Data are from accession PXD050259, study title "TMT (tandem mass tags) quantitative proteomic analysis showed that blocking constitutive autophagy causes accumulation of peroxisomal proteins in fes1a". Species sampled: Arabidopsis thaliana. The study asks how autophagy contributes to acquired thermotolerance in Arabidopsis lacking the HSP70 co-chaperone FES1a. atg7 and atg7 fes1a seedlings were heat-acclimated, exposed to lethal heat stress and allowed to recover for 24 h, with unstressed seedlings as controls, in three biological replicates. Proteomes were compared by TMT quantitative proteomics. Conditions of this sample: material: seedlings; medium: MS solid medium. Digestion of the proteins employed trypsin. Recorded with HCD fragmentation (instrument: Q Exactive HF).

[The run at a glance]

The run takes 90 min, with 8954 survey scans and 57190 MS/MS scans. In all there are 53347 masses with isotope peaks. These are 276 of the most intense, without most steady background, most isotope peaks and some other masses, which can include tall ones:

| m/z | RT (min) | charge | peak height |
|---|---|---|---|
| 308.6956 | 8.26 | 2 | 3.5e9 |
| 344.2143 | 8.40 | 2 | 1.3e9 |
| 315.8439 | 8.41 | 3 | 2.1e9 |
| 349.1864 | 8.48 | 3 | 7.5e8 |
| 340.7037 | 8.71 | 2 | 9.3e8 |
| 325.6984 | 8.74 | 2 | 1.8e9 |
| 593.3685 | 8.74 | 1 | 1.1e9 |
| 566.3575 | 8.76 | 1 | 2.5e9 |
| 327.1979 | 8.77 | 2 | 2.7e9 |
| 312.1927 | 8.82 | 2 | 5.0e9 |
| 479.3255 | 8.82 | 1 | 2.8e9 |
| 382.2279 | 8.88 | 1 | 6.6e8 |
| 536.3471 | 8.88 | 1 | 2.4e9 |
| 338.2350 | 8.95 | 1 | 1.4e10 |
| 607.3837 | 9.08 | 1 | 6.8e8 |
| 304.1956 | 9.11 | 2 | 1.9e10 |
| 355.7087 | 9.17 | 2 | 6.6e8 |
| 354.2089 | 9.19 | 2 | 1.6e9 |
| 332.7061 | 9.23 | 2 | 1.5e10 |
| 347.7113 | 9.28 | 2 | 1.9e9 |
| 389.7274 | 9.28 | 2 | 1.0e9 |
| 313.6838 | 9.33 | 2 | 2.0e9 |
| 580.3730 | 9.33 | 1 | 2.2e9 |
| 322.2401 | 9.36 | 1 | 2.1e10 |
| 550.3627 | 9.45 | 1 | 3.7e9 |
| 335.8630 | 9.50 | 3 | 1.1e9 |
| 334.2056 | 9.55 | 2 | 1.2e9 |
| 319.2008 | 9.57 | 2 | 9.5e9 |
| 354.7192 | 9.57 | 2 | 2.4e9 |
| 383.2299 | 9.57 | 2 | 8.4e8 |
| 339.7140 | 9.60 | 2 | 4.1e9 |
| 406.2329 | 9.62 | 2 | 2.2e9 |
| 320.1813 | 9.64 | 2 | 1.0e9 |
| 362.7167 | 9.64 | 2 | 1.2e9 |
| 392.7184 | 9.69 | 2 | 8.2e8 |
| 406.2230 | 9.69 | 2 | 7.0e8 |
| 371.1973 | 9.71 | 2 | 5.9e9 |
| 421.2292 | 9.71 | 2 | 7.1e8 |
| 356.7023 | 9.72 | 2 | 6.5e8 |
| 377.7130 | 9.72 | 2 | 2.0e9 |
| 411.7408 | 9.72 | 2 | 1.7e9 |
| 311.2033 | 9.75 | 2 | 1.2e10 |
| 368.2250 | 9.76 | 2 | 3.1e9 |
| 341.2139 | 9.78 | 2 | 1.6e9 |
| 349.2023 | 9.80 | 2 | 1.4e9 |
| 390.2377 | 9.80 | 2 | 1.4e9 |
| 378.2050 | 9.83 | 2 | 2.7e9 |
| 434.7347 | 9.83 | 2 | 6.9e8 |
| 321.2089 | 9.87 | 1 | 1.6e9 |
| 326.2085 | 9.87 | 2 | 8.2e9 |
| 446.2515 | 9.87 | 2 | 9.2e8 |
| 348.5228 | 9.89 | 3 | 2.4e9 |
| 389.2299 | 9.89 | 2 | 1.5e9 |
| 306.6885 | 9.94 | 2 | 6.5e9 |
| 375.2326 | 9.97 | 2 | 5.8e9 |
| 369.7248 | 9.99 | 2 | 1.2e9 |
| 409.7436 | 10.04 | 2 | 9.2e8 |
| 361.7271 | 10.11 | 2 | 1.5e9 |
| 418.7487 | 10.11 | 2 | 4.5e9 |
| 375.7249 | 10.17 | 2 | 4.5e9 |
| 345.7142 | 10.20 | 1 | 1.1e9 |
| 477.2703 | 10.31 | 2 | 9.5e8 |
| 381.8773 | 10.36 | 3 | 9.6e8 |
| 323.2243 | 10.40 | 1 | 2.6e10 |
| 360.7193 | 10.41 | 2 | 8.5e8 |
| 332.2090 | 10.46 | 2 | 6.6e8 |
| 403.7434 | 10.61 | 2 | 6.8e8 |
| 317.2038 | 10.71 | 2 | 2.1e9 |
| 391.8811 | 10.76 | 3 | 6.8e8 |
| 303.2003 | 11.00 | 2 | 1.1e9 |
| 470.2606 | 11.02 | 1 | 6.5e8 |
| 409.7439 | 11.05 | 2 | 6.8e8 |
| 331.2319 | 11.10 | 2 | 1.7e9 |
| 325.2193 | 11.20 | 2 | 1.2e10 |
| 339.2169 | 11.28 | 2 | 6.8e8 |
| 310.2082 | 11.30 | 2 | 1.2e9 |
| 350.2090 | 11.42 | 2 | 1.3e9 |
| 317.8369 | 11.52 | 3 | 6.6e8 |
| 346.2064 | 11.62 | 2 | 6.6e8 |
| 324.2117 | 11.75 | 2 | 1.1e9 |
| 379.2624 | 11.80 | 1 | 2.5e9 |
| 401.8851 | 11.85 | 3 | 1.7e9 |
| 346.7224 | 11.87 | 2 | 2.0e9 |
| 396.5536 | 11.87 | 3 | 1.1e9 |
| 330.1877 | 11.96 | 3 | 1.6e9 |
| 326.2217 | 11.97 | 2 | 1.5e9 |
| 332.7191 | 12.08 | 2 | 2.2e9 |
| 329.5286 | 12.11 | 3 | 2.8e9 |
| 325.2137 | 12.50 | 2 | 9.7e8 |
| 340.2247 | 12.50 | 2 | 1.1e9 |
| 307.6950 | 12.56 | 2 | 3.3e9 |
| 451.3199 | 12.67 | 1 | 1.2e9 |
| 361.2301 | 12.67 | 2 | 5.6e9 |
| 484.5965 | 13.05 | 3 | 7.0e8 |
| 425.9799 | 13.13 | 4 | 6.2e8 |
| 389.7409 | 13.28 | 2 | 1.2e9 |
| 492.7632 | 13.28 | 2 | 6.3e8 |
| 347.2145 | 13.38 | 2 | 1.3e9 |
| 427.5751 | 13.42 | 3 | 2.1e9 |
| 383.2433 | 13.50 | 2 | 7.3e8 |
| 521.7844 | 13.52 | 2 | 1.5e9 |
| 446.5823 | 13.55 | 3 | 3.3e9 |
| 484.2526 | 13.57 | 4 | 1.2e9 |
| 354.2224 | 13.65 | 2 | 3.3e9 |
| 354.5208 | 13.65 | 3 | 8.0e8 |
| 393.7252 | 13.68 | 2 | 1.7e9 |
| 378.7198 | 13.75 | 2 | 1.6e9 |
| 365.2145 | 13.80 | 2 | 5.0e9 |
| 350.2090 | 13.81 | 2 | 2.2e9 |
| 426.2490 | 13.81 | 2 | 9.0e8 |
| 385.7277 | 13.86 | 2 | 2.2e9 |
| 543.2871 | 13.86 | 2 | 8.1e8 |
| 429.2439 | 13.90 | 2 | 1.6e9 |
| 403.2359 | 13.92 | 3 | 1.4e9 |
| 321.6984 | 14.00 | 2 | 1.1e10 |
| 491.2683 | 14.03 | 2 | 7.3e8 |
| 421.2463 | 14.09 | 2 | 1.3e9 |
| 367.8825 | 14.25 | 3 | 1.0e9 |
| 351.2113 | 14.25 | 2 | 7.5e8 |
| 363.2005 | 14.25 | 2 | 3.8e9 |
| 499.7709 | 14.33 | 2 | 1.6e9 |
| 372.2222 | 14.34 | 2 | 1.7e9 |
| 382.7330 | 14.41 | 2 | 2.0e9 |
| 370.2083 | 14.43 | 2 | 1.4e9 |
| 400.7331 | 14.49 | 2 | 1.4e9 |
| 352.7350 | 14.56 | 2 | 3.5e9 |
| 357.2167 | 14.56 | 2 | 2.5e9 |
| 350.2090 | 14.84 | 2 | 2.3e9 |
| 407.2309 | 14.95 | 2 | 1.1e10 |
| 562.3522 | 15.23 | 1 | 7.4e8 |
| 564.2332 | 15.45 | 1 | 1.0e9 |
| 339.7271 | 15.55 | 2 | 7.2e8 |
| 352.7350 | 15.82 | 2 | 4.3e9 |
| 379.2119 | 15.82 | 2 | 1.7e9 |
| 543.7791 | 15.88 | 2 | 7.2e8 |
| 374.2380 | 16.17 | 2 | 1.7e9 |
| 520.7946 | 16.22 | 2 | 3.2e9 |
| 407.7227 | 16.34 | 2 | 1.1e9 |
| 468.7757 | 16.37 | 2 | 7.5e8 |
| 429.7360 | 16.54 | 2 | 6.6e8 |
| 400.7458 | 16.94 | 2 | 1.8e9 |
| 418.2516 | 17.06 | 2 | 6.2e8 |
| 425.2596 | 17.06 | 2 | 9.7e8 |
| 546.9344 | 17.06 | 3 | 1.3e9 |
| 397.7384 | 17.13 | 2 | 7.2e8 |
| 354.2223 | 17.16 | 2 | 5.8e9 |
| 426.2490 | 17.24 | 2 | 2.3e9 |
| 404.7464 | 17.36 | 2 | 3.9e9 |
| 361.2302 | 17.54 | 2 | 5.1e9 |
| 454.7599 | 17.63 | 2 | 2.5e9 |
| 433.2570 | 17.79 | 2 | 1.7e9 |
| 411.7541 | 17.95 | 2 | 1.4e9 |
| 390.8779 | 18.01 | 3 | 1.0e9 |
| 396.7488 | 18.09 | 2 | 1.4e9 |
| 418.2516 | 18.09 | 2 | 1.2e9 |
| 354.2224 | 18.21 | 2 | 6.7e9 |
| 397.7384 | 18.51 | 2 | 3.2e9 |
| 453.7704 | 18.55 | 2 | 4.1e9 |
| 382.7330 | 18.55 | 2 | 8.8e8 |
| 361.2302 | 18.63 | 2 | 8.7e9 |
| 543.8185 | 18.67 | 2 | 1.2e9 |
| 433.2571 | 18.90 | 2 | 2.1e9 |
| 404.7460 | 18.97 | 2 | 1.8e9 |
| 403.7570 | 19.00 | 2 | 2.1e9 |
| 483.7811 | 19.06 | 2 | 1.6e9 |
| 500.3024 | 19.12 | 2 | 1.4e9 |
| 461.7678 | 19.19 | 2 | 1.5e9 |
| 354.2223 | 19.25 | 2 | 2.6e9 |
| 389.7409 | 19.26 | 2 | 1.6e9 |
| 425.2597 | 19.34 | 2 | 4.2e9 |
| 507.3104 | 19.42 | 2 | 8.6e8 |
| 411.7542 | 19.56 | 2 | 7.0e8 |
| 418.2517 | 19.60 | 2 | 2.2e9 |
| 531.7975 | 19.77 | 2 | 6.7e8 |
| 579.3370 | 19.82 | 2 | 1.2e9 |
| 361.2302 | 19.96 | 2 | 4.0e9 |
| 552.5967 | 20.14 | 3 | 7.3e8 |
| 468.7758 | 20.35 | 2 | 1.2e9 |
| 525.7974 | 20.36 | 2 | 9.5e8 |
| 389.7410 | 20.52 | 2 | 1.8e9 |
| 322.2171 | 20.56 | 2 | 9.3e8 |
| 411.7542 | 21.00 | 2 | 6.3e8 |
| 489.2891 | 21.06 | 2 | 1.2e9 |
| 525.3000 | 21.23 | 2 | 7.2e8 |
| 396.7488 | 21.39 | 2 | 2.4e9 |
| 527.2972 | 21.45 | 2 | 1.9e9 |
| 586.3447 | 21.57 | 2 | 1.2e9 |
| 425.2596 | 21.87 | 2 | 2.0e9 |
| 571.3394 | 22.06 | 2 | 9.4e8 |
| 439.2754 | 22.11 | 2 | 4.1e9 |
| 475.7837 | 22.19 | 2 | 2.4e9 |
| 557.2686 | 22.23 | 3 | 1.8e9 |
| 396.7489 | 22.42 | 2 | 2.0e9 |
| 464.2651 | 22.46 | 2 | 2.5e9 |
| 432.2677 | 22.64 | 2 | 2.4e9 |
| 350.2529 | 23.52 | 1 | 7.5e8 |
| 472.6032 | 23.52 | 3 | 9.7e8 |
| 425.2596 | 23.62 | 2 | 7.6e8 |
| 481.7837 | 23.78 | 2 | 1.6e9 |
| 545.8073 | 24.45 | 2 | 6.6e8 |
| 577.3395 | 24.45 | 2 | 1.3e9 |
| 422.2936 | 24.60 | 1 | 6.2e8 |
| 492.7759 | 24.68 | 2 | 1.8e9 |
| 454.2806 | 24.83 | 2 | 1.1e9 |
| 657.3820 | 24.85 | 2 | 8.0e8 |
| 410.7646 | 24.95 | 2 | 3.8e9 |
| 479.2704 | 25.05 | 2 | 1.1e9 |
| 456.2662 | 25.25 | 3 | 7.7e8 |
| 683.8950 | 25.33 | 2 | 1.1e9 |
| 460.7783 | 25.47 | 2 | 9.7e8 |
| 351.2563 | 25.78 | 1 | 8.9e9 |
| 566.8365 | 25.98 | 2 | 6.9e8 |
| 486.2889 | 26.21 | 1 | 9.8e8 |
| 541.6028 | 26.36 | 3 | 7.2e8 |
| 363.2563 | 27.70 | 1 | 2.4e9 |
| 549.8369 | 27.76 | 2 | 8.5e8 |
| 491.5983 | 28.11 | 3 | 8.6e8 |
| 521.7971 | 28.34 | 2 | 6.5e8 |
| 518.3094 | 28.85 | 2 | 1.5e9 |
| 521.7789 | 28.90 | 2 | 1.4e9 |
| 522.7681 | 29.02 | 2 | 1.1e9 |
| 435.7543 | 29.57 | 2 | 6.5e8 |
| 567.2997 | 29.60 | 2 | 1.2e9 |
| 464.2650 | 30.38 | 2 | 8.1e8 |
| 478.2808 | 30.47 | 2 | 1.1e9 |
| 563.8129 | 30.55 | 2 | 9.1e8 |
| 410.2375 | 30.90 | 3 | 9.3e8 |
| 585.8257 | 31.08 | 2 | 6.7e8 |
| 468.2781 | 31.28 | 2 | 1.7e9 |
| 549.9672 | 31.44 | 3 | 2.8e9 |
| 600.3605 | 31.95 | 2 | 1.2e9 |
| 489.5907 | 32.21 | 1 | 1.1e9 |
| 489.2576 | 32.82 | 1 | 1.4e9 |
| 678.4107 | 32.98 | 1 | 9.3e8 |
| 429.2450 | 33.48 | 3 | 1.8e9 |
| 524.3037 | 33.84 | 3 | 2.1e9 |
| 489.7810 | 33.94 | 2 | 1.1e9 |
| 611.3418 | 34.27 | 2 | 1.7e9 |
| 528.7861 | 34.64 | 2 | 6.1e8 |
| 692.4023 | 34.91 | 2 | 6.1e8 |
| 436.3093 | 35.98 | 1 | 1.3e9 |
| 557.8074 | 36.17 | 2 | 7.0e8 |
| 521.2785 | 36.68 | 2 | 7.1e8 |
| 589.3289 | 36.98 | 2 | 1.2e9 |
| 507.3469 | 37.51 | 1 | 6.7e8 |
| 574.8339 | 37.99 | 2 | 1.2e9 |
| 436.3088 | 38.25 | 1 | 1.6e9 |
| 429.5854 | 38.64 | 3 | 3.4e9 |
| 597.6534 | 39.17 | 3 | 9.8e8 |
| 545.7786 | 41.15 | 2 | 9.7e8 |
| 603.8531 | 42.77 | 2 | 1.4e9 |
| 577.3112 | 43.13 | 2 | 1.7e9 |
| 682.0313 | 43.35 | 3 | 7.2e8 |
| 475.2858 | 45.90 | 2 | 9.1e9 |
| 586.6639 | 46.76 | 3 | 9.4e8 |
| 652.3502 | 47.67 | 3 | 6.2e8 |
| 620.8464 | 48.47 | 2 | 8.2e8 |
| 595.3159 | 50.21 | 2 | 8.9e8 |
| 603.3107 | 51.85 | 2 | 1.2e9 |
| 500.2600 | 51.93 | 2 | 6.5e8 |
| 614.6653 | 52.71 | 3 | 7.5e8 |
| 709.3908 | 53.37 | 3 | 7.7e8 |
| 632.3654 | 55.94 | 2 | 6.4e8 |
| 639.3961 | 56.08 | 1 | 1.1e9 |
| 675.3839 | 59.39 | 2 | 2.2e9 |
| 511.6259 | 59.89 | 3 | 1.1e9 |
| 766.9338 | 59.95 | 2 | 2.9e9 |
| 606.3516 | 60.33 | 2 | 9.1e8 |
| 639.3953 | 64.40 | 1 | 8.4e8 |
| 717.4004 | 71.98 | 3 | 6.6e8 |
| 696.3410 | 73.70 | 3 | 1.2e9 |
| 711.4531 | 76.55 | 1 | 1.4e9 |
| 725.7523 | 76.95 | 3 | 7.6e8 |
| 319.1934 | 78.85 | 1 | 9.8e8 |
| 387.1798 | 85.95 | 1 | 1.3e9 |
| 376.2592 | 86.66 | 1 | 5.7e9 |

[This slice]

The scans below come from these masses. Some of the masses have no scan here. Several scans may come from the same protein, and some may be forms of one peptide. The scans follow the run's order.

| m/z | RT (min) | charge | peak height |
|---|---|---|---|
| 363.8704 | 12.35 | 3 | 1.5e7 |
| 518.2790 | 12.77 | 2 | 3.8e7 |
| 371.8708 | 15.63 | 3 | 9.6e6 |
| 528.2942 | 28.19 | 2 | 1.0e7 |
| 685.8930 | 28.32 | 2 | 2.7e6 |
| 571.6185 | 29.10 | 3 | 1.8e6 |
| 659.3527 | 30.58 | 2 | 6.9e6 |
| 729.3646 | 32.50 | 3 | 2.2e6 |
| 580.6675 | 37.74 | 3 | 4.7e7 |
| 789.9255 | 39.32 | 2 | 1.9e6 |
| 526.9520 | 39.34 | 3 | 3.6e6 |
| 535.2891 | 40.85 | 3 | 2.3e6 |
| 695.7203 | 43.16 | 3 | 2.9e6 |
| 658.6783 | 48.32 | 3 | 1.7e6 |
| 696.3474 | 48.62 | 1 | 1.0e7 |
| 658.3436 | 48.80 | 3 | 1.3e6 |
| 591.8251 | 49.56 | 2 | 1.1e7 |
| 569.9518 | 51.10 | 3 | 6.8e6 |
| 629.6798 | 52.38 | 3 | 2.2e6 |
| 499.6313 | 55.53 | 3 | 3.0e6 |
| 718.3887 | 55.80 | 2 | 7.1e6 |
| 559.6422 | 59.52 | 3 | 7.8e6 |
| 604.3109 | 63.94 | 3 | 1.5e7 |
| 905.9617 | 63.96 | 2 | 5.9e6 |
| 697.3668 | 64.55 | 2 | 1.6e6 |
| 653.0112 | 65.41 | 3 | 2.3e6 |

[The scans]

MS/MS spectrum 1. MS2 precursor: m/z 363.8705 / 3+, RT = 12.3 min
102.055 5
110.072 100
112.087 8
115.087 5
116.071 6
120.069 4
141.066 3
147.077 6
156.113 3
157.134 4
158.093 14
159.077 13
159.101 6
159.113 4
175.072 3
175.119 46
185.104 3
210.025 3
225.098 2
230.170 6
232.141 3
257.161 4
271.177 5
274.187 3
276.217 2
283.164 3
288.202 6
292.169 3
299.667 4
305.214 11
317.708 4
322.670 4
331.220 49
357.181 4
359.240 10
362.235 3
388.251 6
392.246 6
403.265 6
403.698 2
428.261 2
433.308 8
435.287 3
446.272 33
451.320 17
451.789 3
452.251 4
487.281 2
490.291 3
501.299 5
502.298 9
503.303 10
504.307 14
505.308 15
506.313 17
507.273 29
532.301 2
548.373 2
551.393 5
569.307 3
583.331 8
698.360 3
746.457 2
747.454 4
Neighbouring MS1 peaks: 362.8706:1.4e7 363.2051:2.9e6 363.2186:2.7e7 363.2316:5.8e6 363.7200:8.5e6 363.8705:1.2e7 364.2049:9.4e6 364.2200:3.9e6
Labelled peaks: 110.072 = immonium H; 175.119 = y1; 446.272 = y4; 507.273 = b2; 158.093 = y1-NH3; 159.077 = SA internal; 305.214 = tag ion; 359.240 = y3; 112.087 = immonium R-NH3; 583.331 = y5; 392.246 = b1; 288.202 = y2; 271.177 = y2-NH3; 322.670 = b3^2; 357.181 = b4-H2O^2; 141.066 = SA-H2O internal; 283.164 = y5-H2O^2; 292.169 = y5^2; 698.360 = y6; 428.261 = y4-H2O; 225.098 = HS internal
Peptide call: [TMTpro]-SDHSAIR
Estimated confidence: 0.99
Also possible: none

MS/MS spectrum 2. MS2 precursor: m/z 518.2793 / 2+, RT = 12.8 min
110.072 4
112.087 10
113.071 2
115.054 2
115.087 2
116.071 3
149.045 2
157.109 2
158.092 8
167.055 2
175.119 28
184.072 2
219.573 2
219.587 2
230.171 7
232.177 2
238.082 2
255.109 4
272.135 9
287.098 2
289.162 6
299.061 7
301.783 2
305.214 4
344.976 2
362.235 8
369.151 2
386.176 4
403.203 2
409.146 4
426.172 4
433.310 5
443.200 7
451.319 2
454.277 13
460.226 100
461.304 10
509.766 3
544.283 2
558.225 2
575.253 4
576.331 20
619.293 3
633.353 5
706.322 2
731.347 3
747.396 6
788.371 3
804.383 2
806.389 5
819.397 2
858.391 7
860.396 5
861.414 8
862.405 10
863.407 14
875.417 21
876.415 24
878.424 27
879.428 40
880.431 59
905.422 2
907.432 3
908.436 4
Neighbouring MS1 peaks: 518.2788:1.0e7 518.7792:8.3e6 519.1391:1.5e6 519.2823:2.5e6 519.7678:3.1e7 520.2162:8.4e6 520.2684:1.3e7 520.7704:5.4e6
Labelled peaks: 460.226 = y4; 175.119 = y1; 576.331 = b3; 461.304 = b2; 112.087 = immonium R-NH3; 272.135 = y2-NH3; 362.235 = b1; 158.092 = y1-NH3; 443.200 = y4-NH3; 747.396 = b5; 289.162 = y2; 633.353 = b4; 433.310 = a2; 386.176 = y3-NH3; 305.214 = tag ion; 575.253 = y5; 509.766 = prec-NH3^2; 287.098 = DGN internal; 403.203 = y3; 558.225 = y5-NH3; 157.109 = y1-H2O
Peptide call: [TMTpro]-GVDGNNR
Estimated confidence: 0.99
Also possible: none

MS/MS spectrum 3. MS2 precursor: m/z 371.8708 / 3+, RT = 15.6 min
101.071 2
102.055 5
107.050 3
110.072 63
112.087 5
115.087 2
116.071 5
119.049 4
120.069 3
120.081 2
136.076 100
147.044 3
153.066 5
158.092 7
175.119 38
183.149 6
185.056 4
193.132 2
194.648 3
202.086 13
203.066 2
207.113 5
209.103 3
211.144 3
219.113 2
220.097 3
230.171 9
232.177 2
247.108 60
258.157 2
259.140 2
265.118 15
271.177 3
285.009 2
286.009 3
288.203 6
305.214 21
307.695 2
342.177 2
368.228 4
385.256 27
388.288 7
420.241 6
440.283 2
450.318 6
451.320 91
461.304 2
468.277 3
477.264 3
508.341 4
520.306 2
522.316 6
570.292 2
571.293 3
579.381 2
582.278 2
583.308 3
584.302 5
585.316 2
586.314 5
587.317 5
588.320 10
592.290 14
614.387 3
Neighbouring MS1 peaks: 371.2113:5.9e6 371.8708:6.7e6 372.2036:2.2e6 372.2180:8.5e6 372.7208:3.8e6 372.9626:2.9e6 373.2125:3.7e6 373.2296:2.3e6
Labelled peaks: 110.072 = immonium H; 175.119 = y1; 385.256 = y3; 305.214 = tag ion; 592.290 = b3; 158.092 = y1-NH3; 420.241 = b1; 522.316 = y4; 288.203 = y2; 112.087 = immonium R-NH3; 368.228 = y3-NH3; 477.264 = b2; 271.177 = y2-NH3; 193.132 = y3^2
Peptide call: [TMTpro]-DGDHPLR
Estimated confidence: 0.99
Also possible: none

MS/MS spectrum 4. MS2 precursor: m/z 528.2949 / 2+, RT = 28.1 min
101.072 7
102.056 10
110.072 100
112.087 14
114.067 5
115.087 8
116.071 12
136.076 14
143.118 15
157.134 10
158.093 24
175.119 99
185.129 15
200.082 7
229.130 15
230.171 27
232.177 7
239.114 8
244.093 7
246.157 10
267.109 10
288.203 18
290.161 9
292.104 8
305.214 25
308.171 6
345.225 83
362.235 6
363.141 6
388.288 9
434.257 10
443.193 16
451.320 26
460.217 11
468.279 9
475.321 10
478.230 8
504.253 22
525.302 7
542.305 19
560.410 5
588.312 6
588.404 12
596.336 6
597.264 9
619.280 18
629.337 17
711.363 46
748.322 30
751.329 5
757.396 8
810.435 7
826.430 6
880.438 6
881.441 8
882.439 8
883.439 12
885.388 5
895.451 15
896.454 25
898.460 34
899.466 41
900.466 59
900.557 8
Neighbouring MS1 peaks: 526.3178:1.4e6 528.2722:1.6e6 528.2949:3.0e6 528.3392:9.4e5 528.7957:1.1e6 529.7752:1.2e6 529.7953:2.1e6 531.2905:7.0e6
Labelled peaks: 175.119 = y1; 345.225 = y3; 711.363 = b4; 305.214 = tag ion; 158.093 = y1-NH3; 229.130 = y2-NH3; 112.087 = immonium R-NH3; 136.076 = immonium Y; 246.157 = y2; 468.279 = b1; 244.093 = GAD internal; 810.435 = b5; 525.302 = b2; 588.312 = y6; 596.336 = b3
Peptide call: [TMTpro]-YGADVAR
Estimated confidence: 0.85
Also possible: none

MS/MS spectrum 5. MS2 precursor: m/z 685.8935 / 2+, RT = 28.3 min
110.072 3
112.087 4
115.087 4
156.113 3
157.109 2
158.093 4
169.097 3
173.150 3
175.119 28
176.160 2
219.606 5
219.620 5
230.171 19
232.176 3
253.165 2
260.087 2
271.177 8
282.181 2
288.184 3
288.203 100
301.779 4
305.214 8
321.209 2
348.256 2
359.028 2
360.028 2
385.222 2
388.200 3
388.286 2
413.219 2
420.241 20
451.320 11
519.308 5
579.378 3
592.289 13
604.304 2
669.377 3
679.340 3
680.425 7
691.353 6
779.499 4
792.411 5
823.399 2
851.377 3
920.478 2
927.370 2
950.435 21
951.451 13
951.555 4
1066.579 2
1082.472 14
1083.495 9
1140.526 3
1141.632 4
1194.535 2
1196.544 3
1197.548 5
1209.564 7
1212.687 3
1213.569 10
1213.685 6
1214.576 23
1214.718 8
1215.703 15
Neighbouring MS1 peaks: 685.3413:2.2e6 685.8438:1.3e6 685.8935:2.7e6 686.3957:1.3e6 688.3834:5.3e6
Labelled peaks: 420.241 = b1; 592.289 = b3; 451.320 = y1; 305.214 = tag ion; 680.425 = y3; 691.353 = b4; 792.411 = b5; 779.499 = y4; 951.555 = y6; 579.378 = y2; 920.478 = b6
Peptide call: [TMTpro]-DGDVTQK[TMTpro]
Estimated confidence: 0.65
Also possible: none
Another precursor seems to contribute: [TMTpro]-DVC[Carbamidomethyl]SGGSDLR [z=2] - 175.119 = y1; 288.203 = y2; 519.308 = b2; 604.304 = y6; 679.340 = b3; 823.399 = b5; 950.435 = y9; 1082.472 = b8

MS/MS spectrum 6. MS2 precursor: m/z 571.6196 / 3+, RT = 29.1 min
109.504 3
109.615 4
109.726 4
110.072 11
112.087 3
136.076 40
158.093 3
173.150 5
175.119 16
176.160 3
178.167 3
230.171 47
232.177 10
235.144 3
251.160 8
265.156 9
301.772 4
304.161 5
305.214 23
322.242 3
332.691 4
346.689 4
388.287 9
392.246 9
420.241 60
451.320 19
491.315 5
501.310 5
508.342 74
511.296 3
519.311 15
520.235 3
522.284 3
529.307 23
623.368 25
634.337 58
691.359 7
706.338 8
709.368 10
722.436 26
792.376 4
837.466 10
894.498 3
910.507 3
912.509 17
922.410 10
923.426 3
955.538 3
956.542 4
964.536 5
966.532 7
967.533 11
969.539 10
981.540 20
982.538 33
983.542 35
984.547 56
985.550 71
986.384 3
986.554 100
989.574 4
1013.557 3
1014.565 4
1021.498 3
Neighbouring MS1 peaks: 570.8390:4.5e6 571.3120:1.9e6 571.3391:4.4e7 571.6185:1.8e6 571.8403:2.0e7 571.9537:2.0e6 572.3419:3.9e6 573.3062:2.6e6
Labelled peaks: 136.076 = immonium Y; 305.214 = tag ion; 529.307 = b2; 175.119 = y1; 110.072 = immonium H; 922.410 = y8; 392.246 = b1; 265.156 = b2^2; 706.338 = y6; 304.161 = y2; 501.310 = a2; 346.689 = b3^2; 511.296 = b2-H2O; 158.093 = y1-NH3; 112.087 = immonium R-NH3; 520.235 = y4
Peptide call: [TMTpro]-SHYVTDSVSEER
Estimated confidence: 0.99
Also possible: none

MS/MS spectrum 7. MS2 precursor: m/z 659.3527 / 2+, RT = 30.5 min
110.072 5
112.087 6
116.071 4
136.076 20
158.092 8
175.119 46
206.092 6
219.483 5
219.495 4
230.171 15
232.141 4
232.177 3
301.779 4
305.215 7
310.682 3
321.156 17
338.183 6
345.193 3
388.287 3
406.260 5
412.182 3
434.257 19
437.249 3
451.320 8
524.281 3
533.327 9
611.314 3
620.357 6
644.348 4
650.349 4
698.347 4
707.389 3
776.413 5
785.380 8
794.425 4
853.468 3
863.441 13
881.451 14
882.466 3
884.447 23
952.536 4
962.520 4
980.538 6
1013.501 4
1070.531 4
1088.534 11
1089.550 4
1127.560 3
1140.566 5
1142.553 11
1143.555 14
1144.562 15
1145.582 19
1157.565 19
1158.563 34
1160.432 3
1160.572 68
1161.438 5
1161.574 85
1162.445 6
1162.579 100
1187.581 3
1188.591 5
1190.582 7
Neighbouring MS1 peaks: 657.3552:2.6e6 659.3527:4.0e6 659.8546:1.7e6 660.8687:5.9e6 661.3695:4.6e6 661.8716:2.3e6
Labelled peaks: 175.119 = y1; 884.447 = y8; 136.076 = immonium Y; 434.257 = b1; 321.156 = y2-NH3; 881.451 = b6; 863.441 = b6-H2O; 533.327 = b2; 158.092 = y1-NH3; 785.380 = y7; 305.215 = tag ion; 338.183 = y2; 112.087 = immonium R-NH3; 620.357 = b3; 406.260 = a1; 776.413 = b5-H2O; 794.425 = b5; 650.349 = prec-H2O^2; 962.520 = b7-H2O; 698.347 = y6; 707.389 = b4; 437.249 = y3; 524.281 = y4; 611.314 = y5
Peptide call: [TMTpro]-EVSSSSVYR
Estimated confidence: 0.99
Also possible: none

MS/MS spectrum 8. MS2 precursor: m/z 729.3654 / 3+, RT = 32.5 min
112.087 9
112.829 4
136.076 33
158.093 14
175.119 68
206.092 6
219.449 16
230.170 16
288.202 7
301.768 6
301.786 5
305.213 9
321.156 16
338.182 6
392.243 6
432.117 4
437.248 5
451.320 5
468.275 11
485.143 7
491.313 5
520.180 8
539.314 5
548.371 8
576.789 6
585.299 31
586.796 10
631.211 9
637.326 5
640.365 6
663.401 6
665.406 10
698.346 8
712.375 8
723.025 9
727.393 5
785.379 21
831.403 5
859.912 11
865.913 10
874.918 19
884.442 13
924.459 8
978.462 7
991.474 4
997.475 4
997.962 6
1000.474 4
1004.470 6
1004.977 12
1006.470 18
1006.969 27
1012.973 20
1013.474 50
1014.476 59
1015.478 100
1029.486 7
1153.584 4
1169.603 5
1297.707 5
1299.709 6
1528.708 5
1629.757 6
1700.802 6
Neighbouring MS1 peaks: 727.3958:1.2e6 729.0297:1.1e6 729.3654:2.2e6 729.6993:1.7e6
Labelled peaks: 175.119 = y1; 136.076 = immonium Y; 585.299 = y10^2; 785.379 = y7; 874.918 = b14^2; 321.156 = y2-NH3; 158.093 = y1-NH3; 884.442 = y8; 468.275 = b1; 865.913 = b14-H2O^2; 586.796 = b8^2; 723.025 = prec-H2O^3; 305.213 = tag ion; 112.087 = immonium R-NH3; 698.346 = y6; 924.459 = b15^2; 338.182 = y2; 576.789 = y10-NH3^2; 640.365 = b3; 1169.603 = y10; 539.314 = b2; 831.403 = b13^2; 727.393 = b4; 437.248 = y3; 997.475 = b16-NH3^2
Peptide call: [TMTpro]-YATSSSDREVSSSSVYR with an M+1 precursor
Estimated confidence: 0.99
Also possible: none

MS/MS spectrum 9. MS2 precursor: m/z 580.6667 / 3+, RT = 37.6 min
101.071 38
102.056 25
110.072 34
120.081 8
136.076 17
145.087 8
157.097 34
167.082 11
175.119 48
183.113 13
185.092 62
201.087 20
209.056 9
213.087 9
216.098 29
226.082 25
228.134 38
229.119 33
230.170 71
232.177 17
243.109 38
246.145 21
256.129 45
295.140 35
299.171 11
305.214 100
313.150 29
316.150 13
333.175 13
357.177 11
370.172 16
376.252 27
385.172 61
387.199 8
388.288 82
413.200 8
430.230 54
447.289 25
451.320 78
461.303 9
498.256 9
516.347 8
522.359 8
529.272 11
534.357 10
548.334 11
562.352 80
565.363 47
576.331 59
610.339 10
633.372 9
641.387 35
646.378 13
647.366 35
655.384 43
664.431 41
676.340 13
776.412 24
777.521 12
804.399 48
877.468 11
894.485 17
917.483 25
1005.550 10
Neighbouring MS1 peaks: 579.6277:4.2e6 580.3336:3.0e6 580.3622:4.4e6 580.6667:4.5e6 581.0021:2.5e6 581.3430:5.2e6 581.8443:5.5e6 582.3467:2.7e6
Labelled peaks: 305.214 = tag ion; 576.331 = b3; 430.230 = y4; 655.384 = b7^2; 228.134 = y2-H2O; 101.071 = immonium Q; 647.366 = b4; 295.140 = PSQ-H2O internal; 229.119 = y2-NH3; 313.150 = PSQ internal; 376.252 = b1; 447.289 = b2; 102.056 = immonium E; 776.412 = b5; 246.145 = y2; 316.150 = y3-NH3; 333.175 = y3; 646.378 = b7-H2O^2; 548.334 = a3; 413.200 = y4-NH3
Peptide call: [TMTpro]-AAEAETK[TMTpro]PSQV with an M+1 precursor
Estimated confidence: 0.99
Also possible: none

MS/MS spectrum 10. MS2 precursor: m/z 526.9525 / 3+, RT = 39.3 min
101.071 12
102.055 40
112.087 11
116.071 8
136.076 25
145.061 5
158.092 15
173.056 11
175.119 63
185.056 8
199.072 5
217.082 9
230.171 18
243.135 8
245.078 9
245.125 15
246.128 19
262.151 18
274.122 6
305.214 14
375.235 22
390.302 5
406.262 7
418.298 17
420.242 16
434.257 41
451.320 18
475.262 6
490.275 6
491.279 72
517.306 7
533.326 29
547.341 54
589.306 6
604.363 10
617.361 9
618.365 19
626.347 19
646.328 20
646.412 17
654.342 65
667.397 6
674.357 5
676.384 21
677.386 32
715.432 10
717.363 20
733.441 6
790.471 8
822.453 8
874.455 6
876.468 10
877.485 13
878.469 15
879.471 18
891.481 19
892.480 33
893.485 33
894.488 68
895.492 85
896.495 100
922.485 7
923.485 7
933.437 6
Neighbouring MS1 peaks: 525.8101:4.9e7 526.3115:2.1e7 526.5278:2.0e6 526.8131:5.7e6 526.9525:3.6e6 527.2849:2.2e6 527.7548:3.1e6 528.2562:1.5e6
Labelled peaks: 175.119 = y1; 547.341 = b2; 102.055 = immonium E; 646.328 = y6; 717.363 = y7; 262.151 = y2; 646.412 = b3; 418.298 = b1; 158.092 = y1-NH3; 245.125 = y2-NH3; 305.214 = tag ion; 112.087 = immonium R-NH3; 715.432 = b4-H2O; 589.306 = y5; 933.437 = y9; 733.441 = b4; 475.262 = y4; 390.302 = a1
Peptide call: [TMTpro]-IEVSEAGNNVSR
Estimated confidence: 0.99
Also possible: none

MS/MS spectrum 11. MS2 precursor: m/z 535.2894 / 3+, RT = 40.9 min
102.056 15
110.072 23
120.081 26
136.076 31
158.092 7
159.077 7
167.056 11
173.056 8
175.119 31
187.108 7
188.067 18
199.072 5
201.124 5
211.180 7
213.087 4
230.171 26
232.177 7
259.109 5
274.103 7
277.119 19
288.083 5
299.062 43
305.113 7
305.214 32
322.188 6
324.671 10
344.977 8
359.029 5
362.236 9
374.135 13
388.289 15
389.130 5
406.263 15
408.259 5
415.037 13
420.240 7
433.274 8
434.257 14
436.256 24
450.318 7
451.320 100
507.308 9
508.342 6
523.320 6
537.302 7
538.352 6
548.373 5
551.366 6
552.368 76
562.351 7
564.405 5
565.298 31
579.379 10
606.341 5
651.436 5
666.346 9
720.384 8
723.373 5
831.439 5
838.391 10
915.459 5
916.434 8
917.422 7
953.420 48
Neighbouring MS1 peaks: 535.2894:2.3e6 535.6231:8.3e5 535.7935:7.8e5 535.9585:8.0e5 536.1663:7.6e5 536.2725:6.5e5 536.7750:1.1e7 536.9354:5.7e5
Labelled peaks: 451.320 = y1; 552.368 = y2; 953.420 = b6; 305.214 = tag ion; 565.298 = b2; 436.256 = b1; 102.056 = immonium E; 838.391 = b5; 666.346 = b3; 274.103 = TGD internal; 537.302 = a2; 408.259 = a1; 288.083 = GDD internal; 651.436 = y3; 389.130 = TGDD internal; 723.373 = b4
Peptide call: [TMTpro]-METGDDVTK[TMTpro]
Estimated confidence: 0.98
Also possible: none

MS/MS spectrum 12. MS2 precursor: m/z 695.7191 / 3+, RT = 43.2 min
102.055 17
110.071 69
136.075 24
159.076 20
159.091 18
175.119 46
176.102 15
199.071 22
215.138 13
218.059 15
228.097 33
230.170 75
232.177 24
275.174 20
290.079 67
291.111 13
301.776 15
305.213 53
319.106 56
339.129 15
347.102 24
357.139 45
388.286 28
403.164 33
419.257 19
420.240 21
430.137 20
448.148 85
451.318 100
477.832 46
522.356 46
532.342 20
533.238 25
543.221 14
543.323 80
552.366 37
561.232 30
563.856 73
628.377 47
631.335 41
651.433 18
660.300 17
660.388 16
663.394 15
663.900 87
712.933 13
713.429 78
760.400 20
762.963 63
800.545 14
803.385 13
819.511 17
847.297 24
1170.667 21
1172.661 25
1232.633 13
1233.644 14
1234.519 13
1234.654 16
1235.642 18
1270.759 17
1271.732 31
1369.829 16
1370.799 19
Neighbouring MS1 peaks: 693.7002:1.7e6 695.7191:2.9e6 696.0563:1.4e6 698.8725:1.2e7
Labelled peaks: 451.318 = y1; 663.900 = y7^2; 448.148 = b4; 713.429 = y8^2; 563.856 = y5^2; 762.963 = y9^2; 319.106 = b3; 305.213 = tag ion; 628.377 = y6^2; 477.832 = y3^2; 522.356 = y2; 403.164 = C[Carbamidomethyl]EI internal; 561.232 = b5; 533.238 = a5; 347.102 = GC[Carbamidomethyl]E internal; 159.076 = b2; 430.137 = b4-H2O; 660.300 = b6; 102.055 = immonium E; 819.511 = y10^2; 543.221 = b5-H2O; 291.111 = a3
Peptide call: TGC[Carbamidomethyl]EIVVAEGDK[TMTpro]AK[TMTpro]
Estimated confidence: 0.99
Also possible: none

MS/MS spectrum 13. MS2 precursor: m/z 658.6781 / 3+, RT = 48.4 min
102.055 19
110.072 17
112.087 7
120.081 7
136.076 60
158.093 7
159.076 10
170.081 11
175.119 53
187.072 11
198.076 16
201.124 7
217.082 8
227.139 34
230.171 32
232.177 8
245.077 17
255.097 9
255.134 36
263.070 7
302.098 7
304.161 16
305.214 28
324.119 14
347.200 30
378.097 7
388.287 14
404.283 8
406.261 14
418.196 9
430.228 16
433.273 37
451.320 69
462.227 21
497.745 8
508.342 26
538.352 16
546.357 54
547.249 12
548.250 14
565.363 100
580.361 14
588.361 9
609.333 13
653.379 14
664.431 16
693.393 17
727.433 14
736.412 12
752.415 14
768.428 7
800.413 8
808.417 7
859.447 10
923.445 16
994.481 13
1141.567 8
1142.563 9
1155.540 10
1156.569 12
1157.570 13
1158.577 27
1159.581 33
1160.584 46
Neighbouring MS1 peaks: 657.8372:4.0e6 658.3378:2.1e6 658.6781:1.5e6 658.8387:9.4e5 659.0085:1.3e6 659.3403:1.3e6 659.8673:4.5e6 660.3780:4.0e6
Labelled peaks: 565.363 = y3; 451.320 = y1; 546.357 = b2; 433.273 = b1; 305.214 = tag ion; 508.342 = y2; 102.055 = immonium E; 693.393 = b3; 923.445 = b5; 664.431 = y4; 994.481 = b6; 859.447 = b5-CH4SO; 378.097 = M[Oxidation]DD internal; 808.417 = b4; 302.098 = DDA internal
Peptide call: [TMTpro]-QLM[Oxidation]DDAADEVGGK[TMTpro] with an M+1 precursor
Estimated confidence: 0.99
Also possible: none

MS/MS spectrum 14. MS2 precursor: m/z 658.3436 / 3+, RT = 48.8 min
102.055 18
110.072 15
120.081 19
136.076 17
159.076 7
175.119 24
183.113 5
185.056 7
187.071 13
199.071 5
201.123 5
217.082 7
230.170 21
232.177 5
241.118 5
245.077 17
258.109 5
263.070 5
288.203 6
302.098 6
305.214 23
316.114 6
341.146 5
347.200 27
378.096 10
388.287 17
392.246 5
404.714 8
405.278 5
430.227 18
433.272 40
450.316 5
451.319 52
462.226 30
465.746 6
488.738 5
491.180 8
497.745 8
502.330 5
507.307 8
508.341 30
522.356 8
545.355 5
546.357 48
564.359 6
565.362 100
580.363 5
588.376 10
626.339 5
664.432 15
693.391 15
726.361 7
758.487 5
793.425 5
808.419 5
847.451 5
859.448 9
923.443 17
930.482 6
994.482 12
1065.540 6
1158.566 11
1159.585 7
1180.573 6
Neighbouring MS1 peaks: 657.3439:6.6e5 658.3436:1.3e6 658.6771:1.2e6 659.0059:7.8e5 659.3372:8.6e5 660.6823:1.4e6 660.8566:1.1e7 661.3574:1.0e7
Labelled peaks: 565.362 = y3; 451.319 = y1; 546.357 = b2; 433.272 = b1; 508.341 = y2; 305.214 = tag ion; 102.055 = immonium E; 923.443 = b5; 245.077 = DE internal; 664.432 = y4; 693.391 = b3; 187.071 = DA internal; 994.482 = b6; 378.096 = M[Oxidation]DD internal; 859.448 = b5-CH4SO; 491.180 = LM[Oxidation]DD internal; 159.076 = DA-CO internal; 217.082 = DE-CO internal; 930.482 = b6-CH4SO; 302.098 = DDA internal; 316.114 = ADE internal; 808.419 = b4; 405.278 = a1; 263.070 = M[Oxidation]D internal; 258.109 = DAA internal
Peptide call: [TMTpro]-QLM[Oxidation]DDAADEVGGK[TMTpro]
Estimated confidence: 0.99
Also possible: none

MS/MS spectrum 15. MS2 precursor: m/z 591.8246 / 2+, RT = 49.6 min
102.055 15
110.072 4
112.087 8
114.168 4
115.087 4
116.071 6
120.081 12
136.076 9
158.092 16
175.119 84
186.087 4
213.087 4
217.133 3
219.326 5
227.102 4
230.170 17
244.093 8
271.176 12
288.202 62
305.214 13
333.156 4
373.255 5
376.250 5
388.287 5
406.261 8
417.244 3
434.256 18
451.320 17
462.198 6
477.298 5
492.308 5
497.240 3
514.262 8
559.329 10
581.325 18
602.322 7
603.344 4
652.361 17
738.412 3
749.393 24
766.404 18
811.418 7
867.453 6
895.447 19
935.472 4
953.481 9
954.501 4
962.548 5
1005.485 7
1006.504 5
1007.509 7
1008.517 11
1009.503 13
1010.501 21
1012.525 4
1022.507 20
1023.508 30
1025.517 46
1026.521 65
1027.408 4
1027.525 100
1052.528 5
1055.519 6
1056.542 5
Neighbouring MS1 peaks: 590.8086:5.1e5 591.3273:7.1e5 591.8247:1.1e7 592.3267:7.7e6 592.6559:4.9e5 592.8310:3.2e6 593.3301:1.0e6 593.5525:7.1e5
Labelled peaks: 175.119 = y1; 288.202 = y2; 749.393 = y6; 895.447 = b5; 434.256 = b1; 581.325 = b2; 766.404 = b4; 652.361 = b3; 158.092 = y1-NH3; 102.055 = immonium E; 305.214 = tag ion; 271.176 = y2-NH3; 120.081 = immonium F; 112.087 = immonium R-NH3; 514.262 = y4-NH3; 406.261 = a1; 602.322 = y5; 867.453 = a5; 462.198 = FANE internal; 333.156 = FAN internal; 417.244 = y3; 738.412 = a4
Peptide call: [TMTpro]-EFANELR
Estimated confidence: 0.99
Also possible: none

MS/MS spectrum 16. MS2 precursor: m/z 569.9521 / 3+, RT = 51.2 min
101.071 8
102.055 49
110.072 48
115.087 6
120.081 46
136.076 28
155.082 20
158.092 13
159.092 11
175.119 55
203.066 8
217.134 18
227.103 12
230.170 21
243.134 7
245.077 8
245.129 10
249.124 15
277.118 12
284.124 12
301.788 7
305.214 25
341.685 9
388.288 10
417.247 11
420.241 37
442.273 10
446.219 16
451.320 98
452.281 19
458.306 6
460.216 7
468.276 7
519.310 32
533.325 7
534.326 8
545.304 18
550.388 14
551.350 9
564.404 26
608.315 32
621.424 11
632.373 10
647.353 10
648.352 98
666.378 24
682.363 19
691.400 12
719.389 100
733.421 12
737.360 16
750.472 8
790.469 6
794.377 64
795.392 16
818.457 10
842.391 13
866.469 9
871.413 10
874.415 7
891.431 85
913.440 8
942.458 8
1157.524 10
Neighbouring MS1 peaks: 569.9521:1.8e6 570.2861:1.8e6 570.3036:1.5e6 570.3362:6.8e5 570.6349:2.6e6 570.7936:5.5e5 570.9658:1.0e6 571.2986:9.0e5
Labelled peaks: 175.119 = y1; 102.055 = immonium E; 110.072 = immonium H; 120.081 = immonium F; 305.214 = tag ion; 666.378 = b3; 682.363 = y5; 452.281 = b1; 545.304 = y4; 158.092 = y1-NH3; 842.391 = y6; 417.247 = y3; 341.685 = y5^2; 551.350 = b2; 913.440 = y7; 101.071 = immonium Q
Peptide call: [TMTpro]-FVDEAC[Carbamidomethyl]HQIER
Estimated confidence: 0.99
Also possible: none

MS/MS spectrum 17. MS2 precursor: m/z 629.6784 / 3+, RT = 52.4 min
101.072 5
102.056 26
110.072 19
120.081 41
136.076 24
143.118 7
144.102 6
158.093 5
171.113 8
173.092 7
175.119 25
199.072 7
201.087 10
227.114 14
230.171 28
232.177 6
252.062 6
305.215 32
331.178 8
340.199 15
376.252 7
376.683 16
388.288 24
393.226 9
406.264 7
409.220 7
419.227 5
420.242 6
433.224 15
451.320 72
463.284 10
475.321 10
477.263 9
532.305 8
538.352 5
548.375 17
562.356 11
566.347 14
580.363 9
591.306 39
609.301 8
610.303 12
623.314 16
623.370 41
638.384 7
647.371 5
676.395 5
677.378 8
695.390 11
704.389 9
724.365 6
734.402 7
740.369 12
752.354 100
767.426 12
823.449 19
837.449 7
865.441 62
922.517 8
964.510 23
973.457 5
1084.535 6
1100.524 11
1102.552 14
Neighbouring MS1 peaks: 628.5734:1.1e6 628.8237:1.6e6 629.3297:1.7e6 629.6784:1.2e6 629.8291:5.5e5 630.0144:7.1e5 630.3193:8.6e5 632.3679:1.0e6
Labelled peaks: 752.354 = b4; 451.320 = y1; 865.441 = b5; 623.370 = y3; 305.215 = tag ion; 102.056 = immonium E; 964.510 = b6; 823.449 = y5; 623.314 = b3; 566.347 = y2; 463.284 = b2; 922.517 = y6; 837.449 = a5; 406.264 = b1; 734.402 = y4-H2O; 724.365 = a4
Peptide call: [TMTpro]-TGC[Carbamidomethyl]EIVVAEGDK[TMTpro] with an M+1 precursor
Estimated confidence: 0.99
Also possible: none

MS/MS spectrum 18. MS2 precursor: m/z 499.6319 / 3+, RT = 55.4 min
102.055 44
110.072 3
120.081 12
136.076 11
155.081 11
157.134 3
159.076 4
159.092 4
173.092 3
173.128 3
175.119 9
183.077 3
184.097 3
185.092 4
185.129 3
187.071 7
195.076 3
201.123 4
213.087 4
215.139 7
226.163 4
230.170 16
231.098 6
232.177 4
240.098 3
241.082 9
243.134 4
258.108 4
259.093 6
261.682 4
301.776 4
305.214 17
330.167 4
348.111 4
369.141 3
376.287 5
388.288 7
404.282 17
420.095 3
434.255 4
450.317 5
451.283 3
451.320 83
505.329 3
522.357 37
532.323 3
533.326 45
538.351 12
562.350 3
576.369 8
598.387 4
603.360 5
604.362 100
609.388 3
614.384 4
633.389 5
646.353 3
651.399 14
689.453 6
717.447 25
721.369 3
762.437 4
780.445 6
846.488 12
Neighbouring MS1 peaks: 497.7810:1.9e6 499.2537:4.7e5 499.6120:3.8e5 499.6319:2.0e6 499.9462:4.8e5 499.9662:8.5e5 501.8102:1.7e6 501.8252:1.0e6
Labelled peaks: 604.362 = b3; 451.320 = y1; 533.326 = b2; 102.055 = immonium E; 522.357 = y2; 717.447 = b4; 305.214 = tag ion; 404.282 = b1; 651.399 = y3; 846.488 = b5; 241.082 = EE-H2O internal; 576.369 = a3; 215.139 = IE-CO internal; 231.098 = EE-CO internal; 259.093 = EE internal; 689.453 = a4; 780.445 = y4; 633.389 = y3-H2O; 376.287 = a1; 261.682 = y2^2; 762.437 = y4-H2O; 243.134 = IE internal; 226.163 = y1^2; 157.134 = AI-CO internal; 185.129 = AI internal; 505.329 = a2
Peptide call: [TMTpro]-VEAIEEAK[TMTpro]
Estimated confidence: 0.98
Also possible: none

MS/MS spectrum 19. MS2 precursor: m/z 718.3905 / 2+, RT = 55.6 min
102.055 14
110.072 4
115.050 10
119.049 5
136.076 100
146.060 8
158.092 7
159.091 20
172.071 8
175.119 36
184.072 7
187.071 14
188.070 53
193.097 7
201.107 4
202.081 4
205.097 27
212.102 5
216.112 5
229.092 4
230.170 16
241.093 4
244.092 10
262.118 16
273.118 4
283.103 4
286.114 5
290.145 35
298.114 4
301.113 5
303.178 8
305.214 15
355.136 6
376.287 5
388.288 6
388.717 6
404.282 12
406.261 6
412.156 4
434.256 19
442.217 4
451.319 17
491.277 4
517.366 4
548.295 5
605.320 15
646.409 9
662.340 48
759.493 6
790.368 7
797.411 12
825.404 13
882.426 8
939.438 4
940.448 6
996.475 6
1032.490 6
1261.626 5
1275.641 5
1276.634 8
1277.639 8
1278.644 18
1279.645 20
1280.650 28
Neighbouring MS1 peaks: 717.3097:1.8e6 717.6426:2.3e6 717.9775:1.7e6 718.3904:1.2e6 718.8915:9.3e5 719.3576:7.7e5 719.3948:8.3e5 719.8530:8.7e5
Labelled peaks: 175.119 = y1; 290.145 = y2; 305.214 = tag ion; 102.055 = immonium E; 404.282 = b1; 646.409 = b3; 790.368 = y7; 158.092 = y1-NH3; 1032.490 = y9; 759.493 = b4; 376.287 = a1; 273.118 = y2-NH3; 517.366 = b2
Peptide call: [TMTpro]-VLELNASDDR
Estimated confidence: 0.99
Also possible: none
Another precursor seems to contribute: [TMTpro]-EGGGGYGGGEGGGYGGSGGGGGW [z=3] - 205.097 = y1; 262.118 = y2; 491.277 = b2; 548.295 = b3; 605.320 = b4; 662.340 = b5; 825.404 = b6; 882.426 = b7; 996.475 = b9

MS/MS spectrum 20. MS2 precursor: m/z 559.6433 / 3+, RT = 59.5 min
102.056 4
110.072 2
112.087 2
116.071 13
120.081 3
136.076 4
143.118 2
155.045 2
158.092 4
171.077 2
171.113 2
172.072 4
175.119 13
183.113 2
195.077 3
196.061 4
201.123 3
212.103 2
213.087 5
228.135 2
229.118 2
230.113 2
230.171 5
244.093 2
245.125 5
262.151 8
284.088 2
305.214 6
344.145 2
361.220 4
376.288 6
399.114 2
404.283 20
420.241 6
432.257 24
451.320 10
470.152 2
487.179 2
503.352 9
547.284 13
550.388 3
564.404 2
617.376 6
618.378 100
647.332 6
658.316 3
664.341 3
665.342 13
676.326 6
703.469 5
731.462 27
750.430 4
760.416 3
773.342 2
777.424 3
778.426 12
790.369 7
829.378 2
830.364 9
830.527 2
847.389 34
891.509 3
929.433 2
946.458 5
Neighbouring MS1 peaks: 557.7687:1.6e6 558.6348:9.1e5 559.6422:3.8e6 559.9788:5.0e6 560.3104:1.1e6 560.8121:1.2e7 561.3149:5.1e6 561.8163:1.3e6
Labelled peaks: 618.378 = b3; 847.389 = y8; 731.462 = b4; 432.257 = y4; 404.283 = b1; 547.284 = y5; 175.119 = y1; 830.364 = y8-NH3; 503.352 = b2; 262.151 = y2; 790.369 = y7; 305.214 = tag ion; 376.288 = a1; 676.326 = y6; 946.458 = y9; 245.125 = y2-NH3; 703.469 = a4; 361.220 = y3; 172.072 = GN internal; 102.056 = immonium E; 158.092 = y1-NH3; 201.123 = DI-CO internal; 658.316 = y6-H2O; 112.087 = immonium R-NH3; 244.093 = NE internal; 229.118 = DI internal; 143.118 = AV-CO internal; 829.378 = y8-H2O; 773.342 = y7-NH3; 830.527 = b5; 171.113 = AV internal; 929.433 = y9-NH3
Peptide call: [TMTpro]-VVDIVGNEDAVSR
Estimated confidence: 0.99
Also possible: none

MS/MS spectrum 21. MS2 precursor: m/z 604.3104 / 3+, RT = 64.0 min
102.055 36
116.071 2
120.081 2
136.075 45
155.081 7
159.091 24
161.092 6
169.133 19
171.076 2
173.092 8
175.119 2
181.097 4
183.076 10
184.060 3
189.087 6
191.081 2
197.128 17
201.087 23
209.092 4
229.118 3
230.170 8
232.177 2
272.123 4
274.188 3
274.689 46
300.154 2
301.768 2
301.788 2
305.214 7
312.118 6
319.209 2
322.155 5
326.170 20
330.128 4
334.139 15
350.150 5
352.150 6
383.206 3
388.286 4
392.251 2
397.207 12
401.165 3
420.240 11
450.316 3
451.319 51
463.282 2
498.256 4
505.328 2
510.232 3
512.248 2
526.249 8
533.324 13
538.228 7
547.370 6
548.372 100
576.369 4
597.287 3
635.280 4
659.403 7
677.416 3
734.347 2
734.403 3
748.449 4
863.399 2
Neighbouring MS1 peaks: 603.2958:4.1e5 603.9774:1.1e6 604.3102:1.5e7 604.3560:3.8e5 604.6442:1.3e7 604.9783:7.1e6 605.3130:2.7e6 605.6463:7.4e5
Labelled peaks: 548.372 = y2; 451.319 = y1; 274.689 = y2^2; 136.075 = immonium Y; 102.055 = immonium E; 159.091 = immonium W; 201.087 = EA internal; 326.170 = PVE internal; 169.133 = PV-CO internal; 197.128 = PV internal; 334.139 = b3-H2O; 397.207 = PVEA internal; 183.076 = EA-H2O internal; 526.249 = PVEAE internal; 173.092 = EA-CO internal; 538.228 = b4; 305.214 = tag ion; 659.403 = y3-H2O; 352.150 = b3; 312.118 = EAE-H2O internal; 161.092 = a2; 189.087 = b2; 350.150 = YW internal; 322.155 = YW-CO internal; 272.123 = AEA internal; 748.449 = y4; 635.280 = b5; 330.128 = EAE internal; 597.287 = PVEAEA internal; 510.232 = a4; 383.206 = WPV internal; 677.416 = y3; 229.118 = VE internal; 401.165 = EAEA internal; 863.399 = b7; 734.347 = b6; 300.154 = VEA internal; 512.248 = WPVE internal; 171.076 = b2-H2O
Peptide call: TSYWPVEAEAEPK[TMTpro]
Estimated confidence: 0.99
Also possible: none

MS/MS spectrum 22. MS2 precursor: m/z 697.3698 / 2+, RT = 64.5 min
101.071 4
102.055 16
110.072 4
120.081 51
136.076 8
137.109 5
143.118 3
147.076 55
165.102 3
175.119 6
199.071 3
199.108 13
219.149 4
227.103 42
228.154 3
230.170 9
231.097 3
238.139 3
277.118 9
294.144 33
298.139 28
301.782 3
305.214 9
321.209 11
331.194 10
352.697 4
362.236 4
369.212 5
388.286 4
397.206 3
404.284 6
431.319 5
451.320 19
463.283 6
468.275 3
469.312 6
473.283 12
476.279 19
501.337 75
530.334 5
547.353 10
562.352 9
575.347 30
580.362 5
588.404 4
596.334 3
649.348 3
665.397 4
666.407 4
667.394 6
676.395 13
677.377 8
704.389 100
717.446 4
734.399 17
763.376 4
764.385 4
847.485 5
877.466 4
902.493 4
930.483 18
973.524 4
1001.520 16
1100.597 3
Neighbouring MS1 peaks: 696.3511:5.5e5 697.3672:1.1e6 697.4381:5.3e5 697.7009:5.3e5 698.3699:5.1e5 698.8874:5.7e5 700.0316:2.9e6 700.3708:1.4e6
Labelled peaks: 704.389 = b4; 147.076 = y1; 120.081 = immonium F; 227.103 = EP internal; 294.144 = y2; 575.347 = b3; 298.139 = PEA internal; 476.279 = b2; 930.483 = b6; 102.055 = immonium E; 1001.520 = b7; 199.108 = EP-CO internal; 676.395 = a4; 547.353 = a3; 305.214 = tag ion; 277.118 = y2-NH3; 362.236 = b1; 101.071 = immonium Q; 973.524 = a7; 902.493 = a6; 1100.597 = b8; 397.206 = PEAV internal
Peptide call: [TMTpro]-GNVEPEAVFQ
Estimated confidence: 0.99
Also possible: none

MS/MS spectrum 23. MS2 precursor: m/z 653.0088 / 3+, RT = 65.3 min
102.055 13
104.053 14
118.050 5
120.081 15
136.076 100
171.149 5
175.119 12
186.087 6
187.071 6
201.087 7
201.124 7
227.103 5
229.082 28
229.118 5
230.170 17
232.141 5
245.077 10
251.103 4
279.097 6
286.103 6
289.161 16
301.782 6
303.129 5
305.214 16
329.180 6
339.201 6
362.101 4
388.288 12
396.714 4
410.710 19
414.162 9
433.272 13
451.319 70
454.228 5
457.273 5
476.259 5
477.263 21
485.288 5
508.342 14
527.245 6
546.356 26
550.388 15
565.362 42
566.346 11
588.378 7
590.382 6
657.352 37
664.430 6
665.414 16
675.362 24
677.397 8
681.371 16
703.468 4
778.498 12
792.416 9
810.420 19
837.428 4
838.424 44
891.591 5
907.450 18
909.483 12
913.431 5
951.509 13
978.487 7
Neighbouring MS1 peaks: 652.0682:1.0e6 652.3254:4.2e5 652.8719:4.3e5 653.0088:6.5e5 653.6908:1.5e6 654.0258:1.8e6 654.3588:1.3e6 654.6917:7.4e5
Relative to scan 14, this peptide measures about 16.00 Da lighter. The peaks in common include scan 14's b1, b2, y1, y2, y3 and y4. Moved by the same mass: scan 14's b3 to 677.397, b4 to 792.416, b5 to 907.450, b6 to 978.487.
Labelled peaks: 451.319 = y1; 565.362 = y3; 546.356 = b2; 907.450 = b5; 305.214 = tag ion; 508.342 = y2; 104.053 = immonium M; 102.055 = immonium E; 433.272 = b1; 792.416 = b4; 677.397 = b3; 978.487 = b6; 664.430 = y4; 362.101 = MDD internal
Peptide call: [TMTpro]-QLMDDAADEVGGK[TMTpro]
Estimated confidence: 0.99
Also possible: none

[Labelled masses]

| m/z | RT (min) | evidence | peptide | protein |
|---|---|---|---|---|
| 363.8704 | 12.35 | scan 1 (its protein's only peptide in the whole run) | [TMTpro]-SDHSAIR | UBP5 (rests on one peptide) |
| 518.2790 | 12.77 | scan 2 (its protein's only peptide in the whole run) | [TMTpro]-GVDGNNR | CYN (rests on one peptide) |
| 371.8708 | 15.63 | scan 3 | [TMTpro]-DGDHPLR | NCBP |
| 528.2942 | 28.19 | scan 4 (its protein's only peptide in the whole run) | [TMTpro]-YGADVAR | KEG (rests on one peptide) |
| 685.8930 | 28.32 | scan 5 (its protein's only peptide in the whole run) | [TMTpro]-DGDVTQK[TMTpro] (uncertain) | TOP1A, if the peptide is right (rests on one peptide) |
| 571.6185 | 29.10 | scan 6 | [TMTpro]-SHYVTDSVSEER | NCBP |
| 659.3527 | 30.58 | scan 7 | [TMTpro]-EVSSSSVYR | hypothetical protein (A0A7G2EH17) |
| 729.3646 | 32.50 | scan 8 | [TMTpro]-YATSSSDREVSSSSVYR with an M+1 precursor | hypothetical protein (A0A7G2EH17) |
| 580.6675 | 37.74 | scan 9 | [TMTpro]-AAEAETK[TMTpro]PSQV with an M+1 precursor | CCH |
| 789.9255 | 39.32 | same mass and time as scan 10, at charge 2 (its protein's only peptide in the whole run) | [TMTpro]-IEVSEAGNNVSR | At2g40430 (rests on one peptide) |
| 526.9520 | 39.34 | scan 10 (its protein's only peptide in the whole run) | [TMTpro]-IEVSEAGNNVSR | At2g40430 (rests on one peptide) |
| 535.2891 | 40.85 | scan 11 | [TMTpro]-METGDDVTK[TMTpro] | PUX13 |
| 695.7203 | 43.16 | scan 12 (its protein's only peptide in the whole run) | TGC[Carbamidomethyl]EIVVAEGDK[TMTpro]AK[TMTpro] | CPFTSY (rests on one peptide) |
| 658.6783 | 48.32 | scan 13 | [TMTpro]-QLM[Oxidation]DDAADEVGGK[TMTpro] with an M+1 precursor | hypothetical protein (A0A7G2EH17) |
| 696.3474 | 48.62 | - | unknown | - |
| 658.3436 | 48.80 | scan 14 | [TMTpro]-QLM[Oxidation]DDAADEVGGK[TMTpro] | hypothetical protein (A0A7G2EH17) |
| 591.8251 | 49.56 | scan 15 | [TMTpro]-EFANELR | SEC3A |
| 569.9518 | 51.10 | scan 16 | [TMTpro]-FVDEAC[Carbamidomethyl]HQIER | SEC3A |
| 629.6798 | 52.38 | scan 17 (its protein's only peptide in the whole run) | [TMTpro]-TGC[Carbamidomethyl]EIVVAEGDK[TMTpro] with an M+1 precursor | CPFTSY (rests on one peptide) |
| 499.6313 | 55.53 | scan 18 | [TMTpro]-VEAIEEAK[TMTpro] | PUX13 |
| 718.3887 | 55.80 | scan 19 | [TMTpro]-VLELNASDDR | RFC2 (or a close relative) |
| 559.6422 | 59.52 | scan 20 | [TMTpro]-VVDIVGNEDAVSR | RFC2 |
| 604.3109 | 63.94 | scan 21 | TSYWPVEAEAEPK[TMTpro] | CCH |
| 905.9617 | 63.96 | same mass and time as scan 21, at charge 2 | TSYWPVEAEAEPK[TMTpro] | CCH |
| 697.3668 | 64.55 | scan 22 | [TMTpro]-GNVEPEAVFQ | CCH |
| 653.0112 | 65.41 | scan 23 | [TMTpro]-QLMDDAADEVGGK[TMTpro] | hypothetical protein (A0A7G2EH17) |

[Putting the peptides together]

- Scans 3 and 6: 2 peptides of Eukaryotic translation initiation factor NCBP (NCBP, Q9FK59). These scans cover residues 22-33 and 40-46 of its 221 residues.
- Scans 7, 8, 13, 14 and 23: 3 peptides of hypothetical protein (AT9943_LOCUS9304, A0A7G2EH17). These scans cover residues 354-370 and 449-461 of its 479 residues.
- Scans 9, 21 and 22: 3 peptides of Copper transport protein CCH (CCH, O82089). These scans cover residues 46-55, 64-76 and 111-121 of its 121 residues.
- Scans 11 and 18: 2 peptides of Plant UBX domain-containing protein 13 (PUX13, Q9C5G7). These scans cover residues 194-202 and 402-409 of its 525 residues.
- Scans 12 and 17: 2 peptides of Cell division protein FtsY homolog, chloroplastic (CPFTSY, O80842). These scans cover residues 218-231 of its 366 residues.
- Scans 15 and 16: 2 peptides of Exocyst complex component SEC3A (SEC3A, Q9SX85). These scans cover residues 468-474 and 654-664 of its 887 residues.
- Scans 19 and 20: 2 peptides of Replication factor C subunit 2 (RFC2, Q9CAM7). These scans cover residues 26-38 and 81-90 of its 333 residues. 1 of the peptides could also come from a close relative.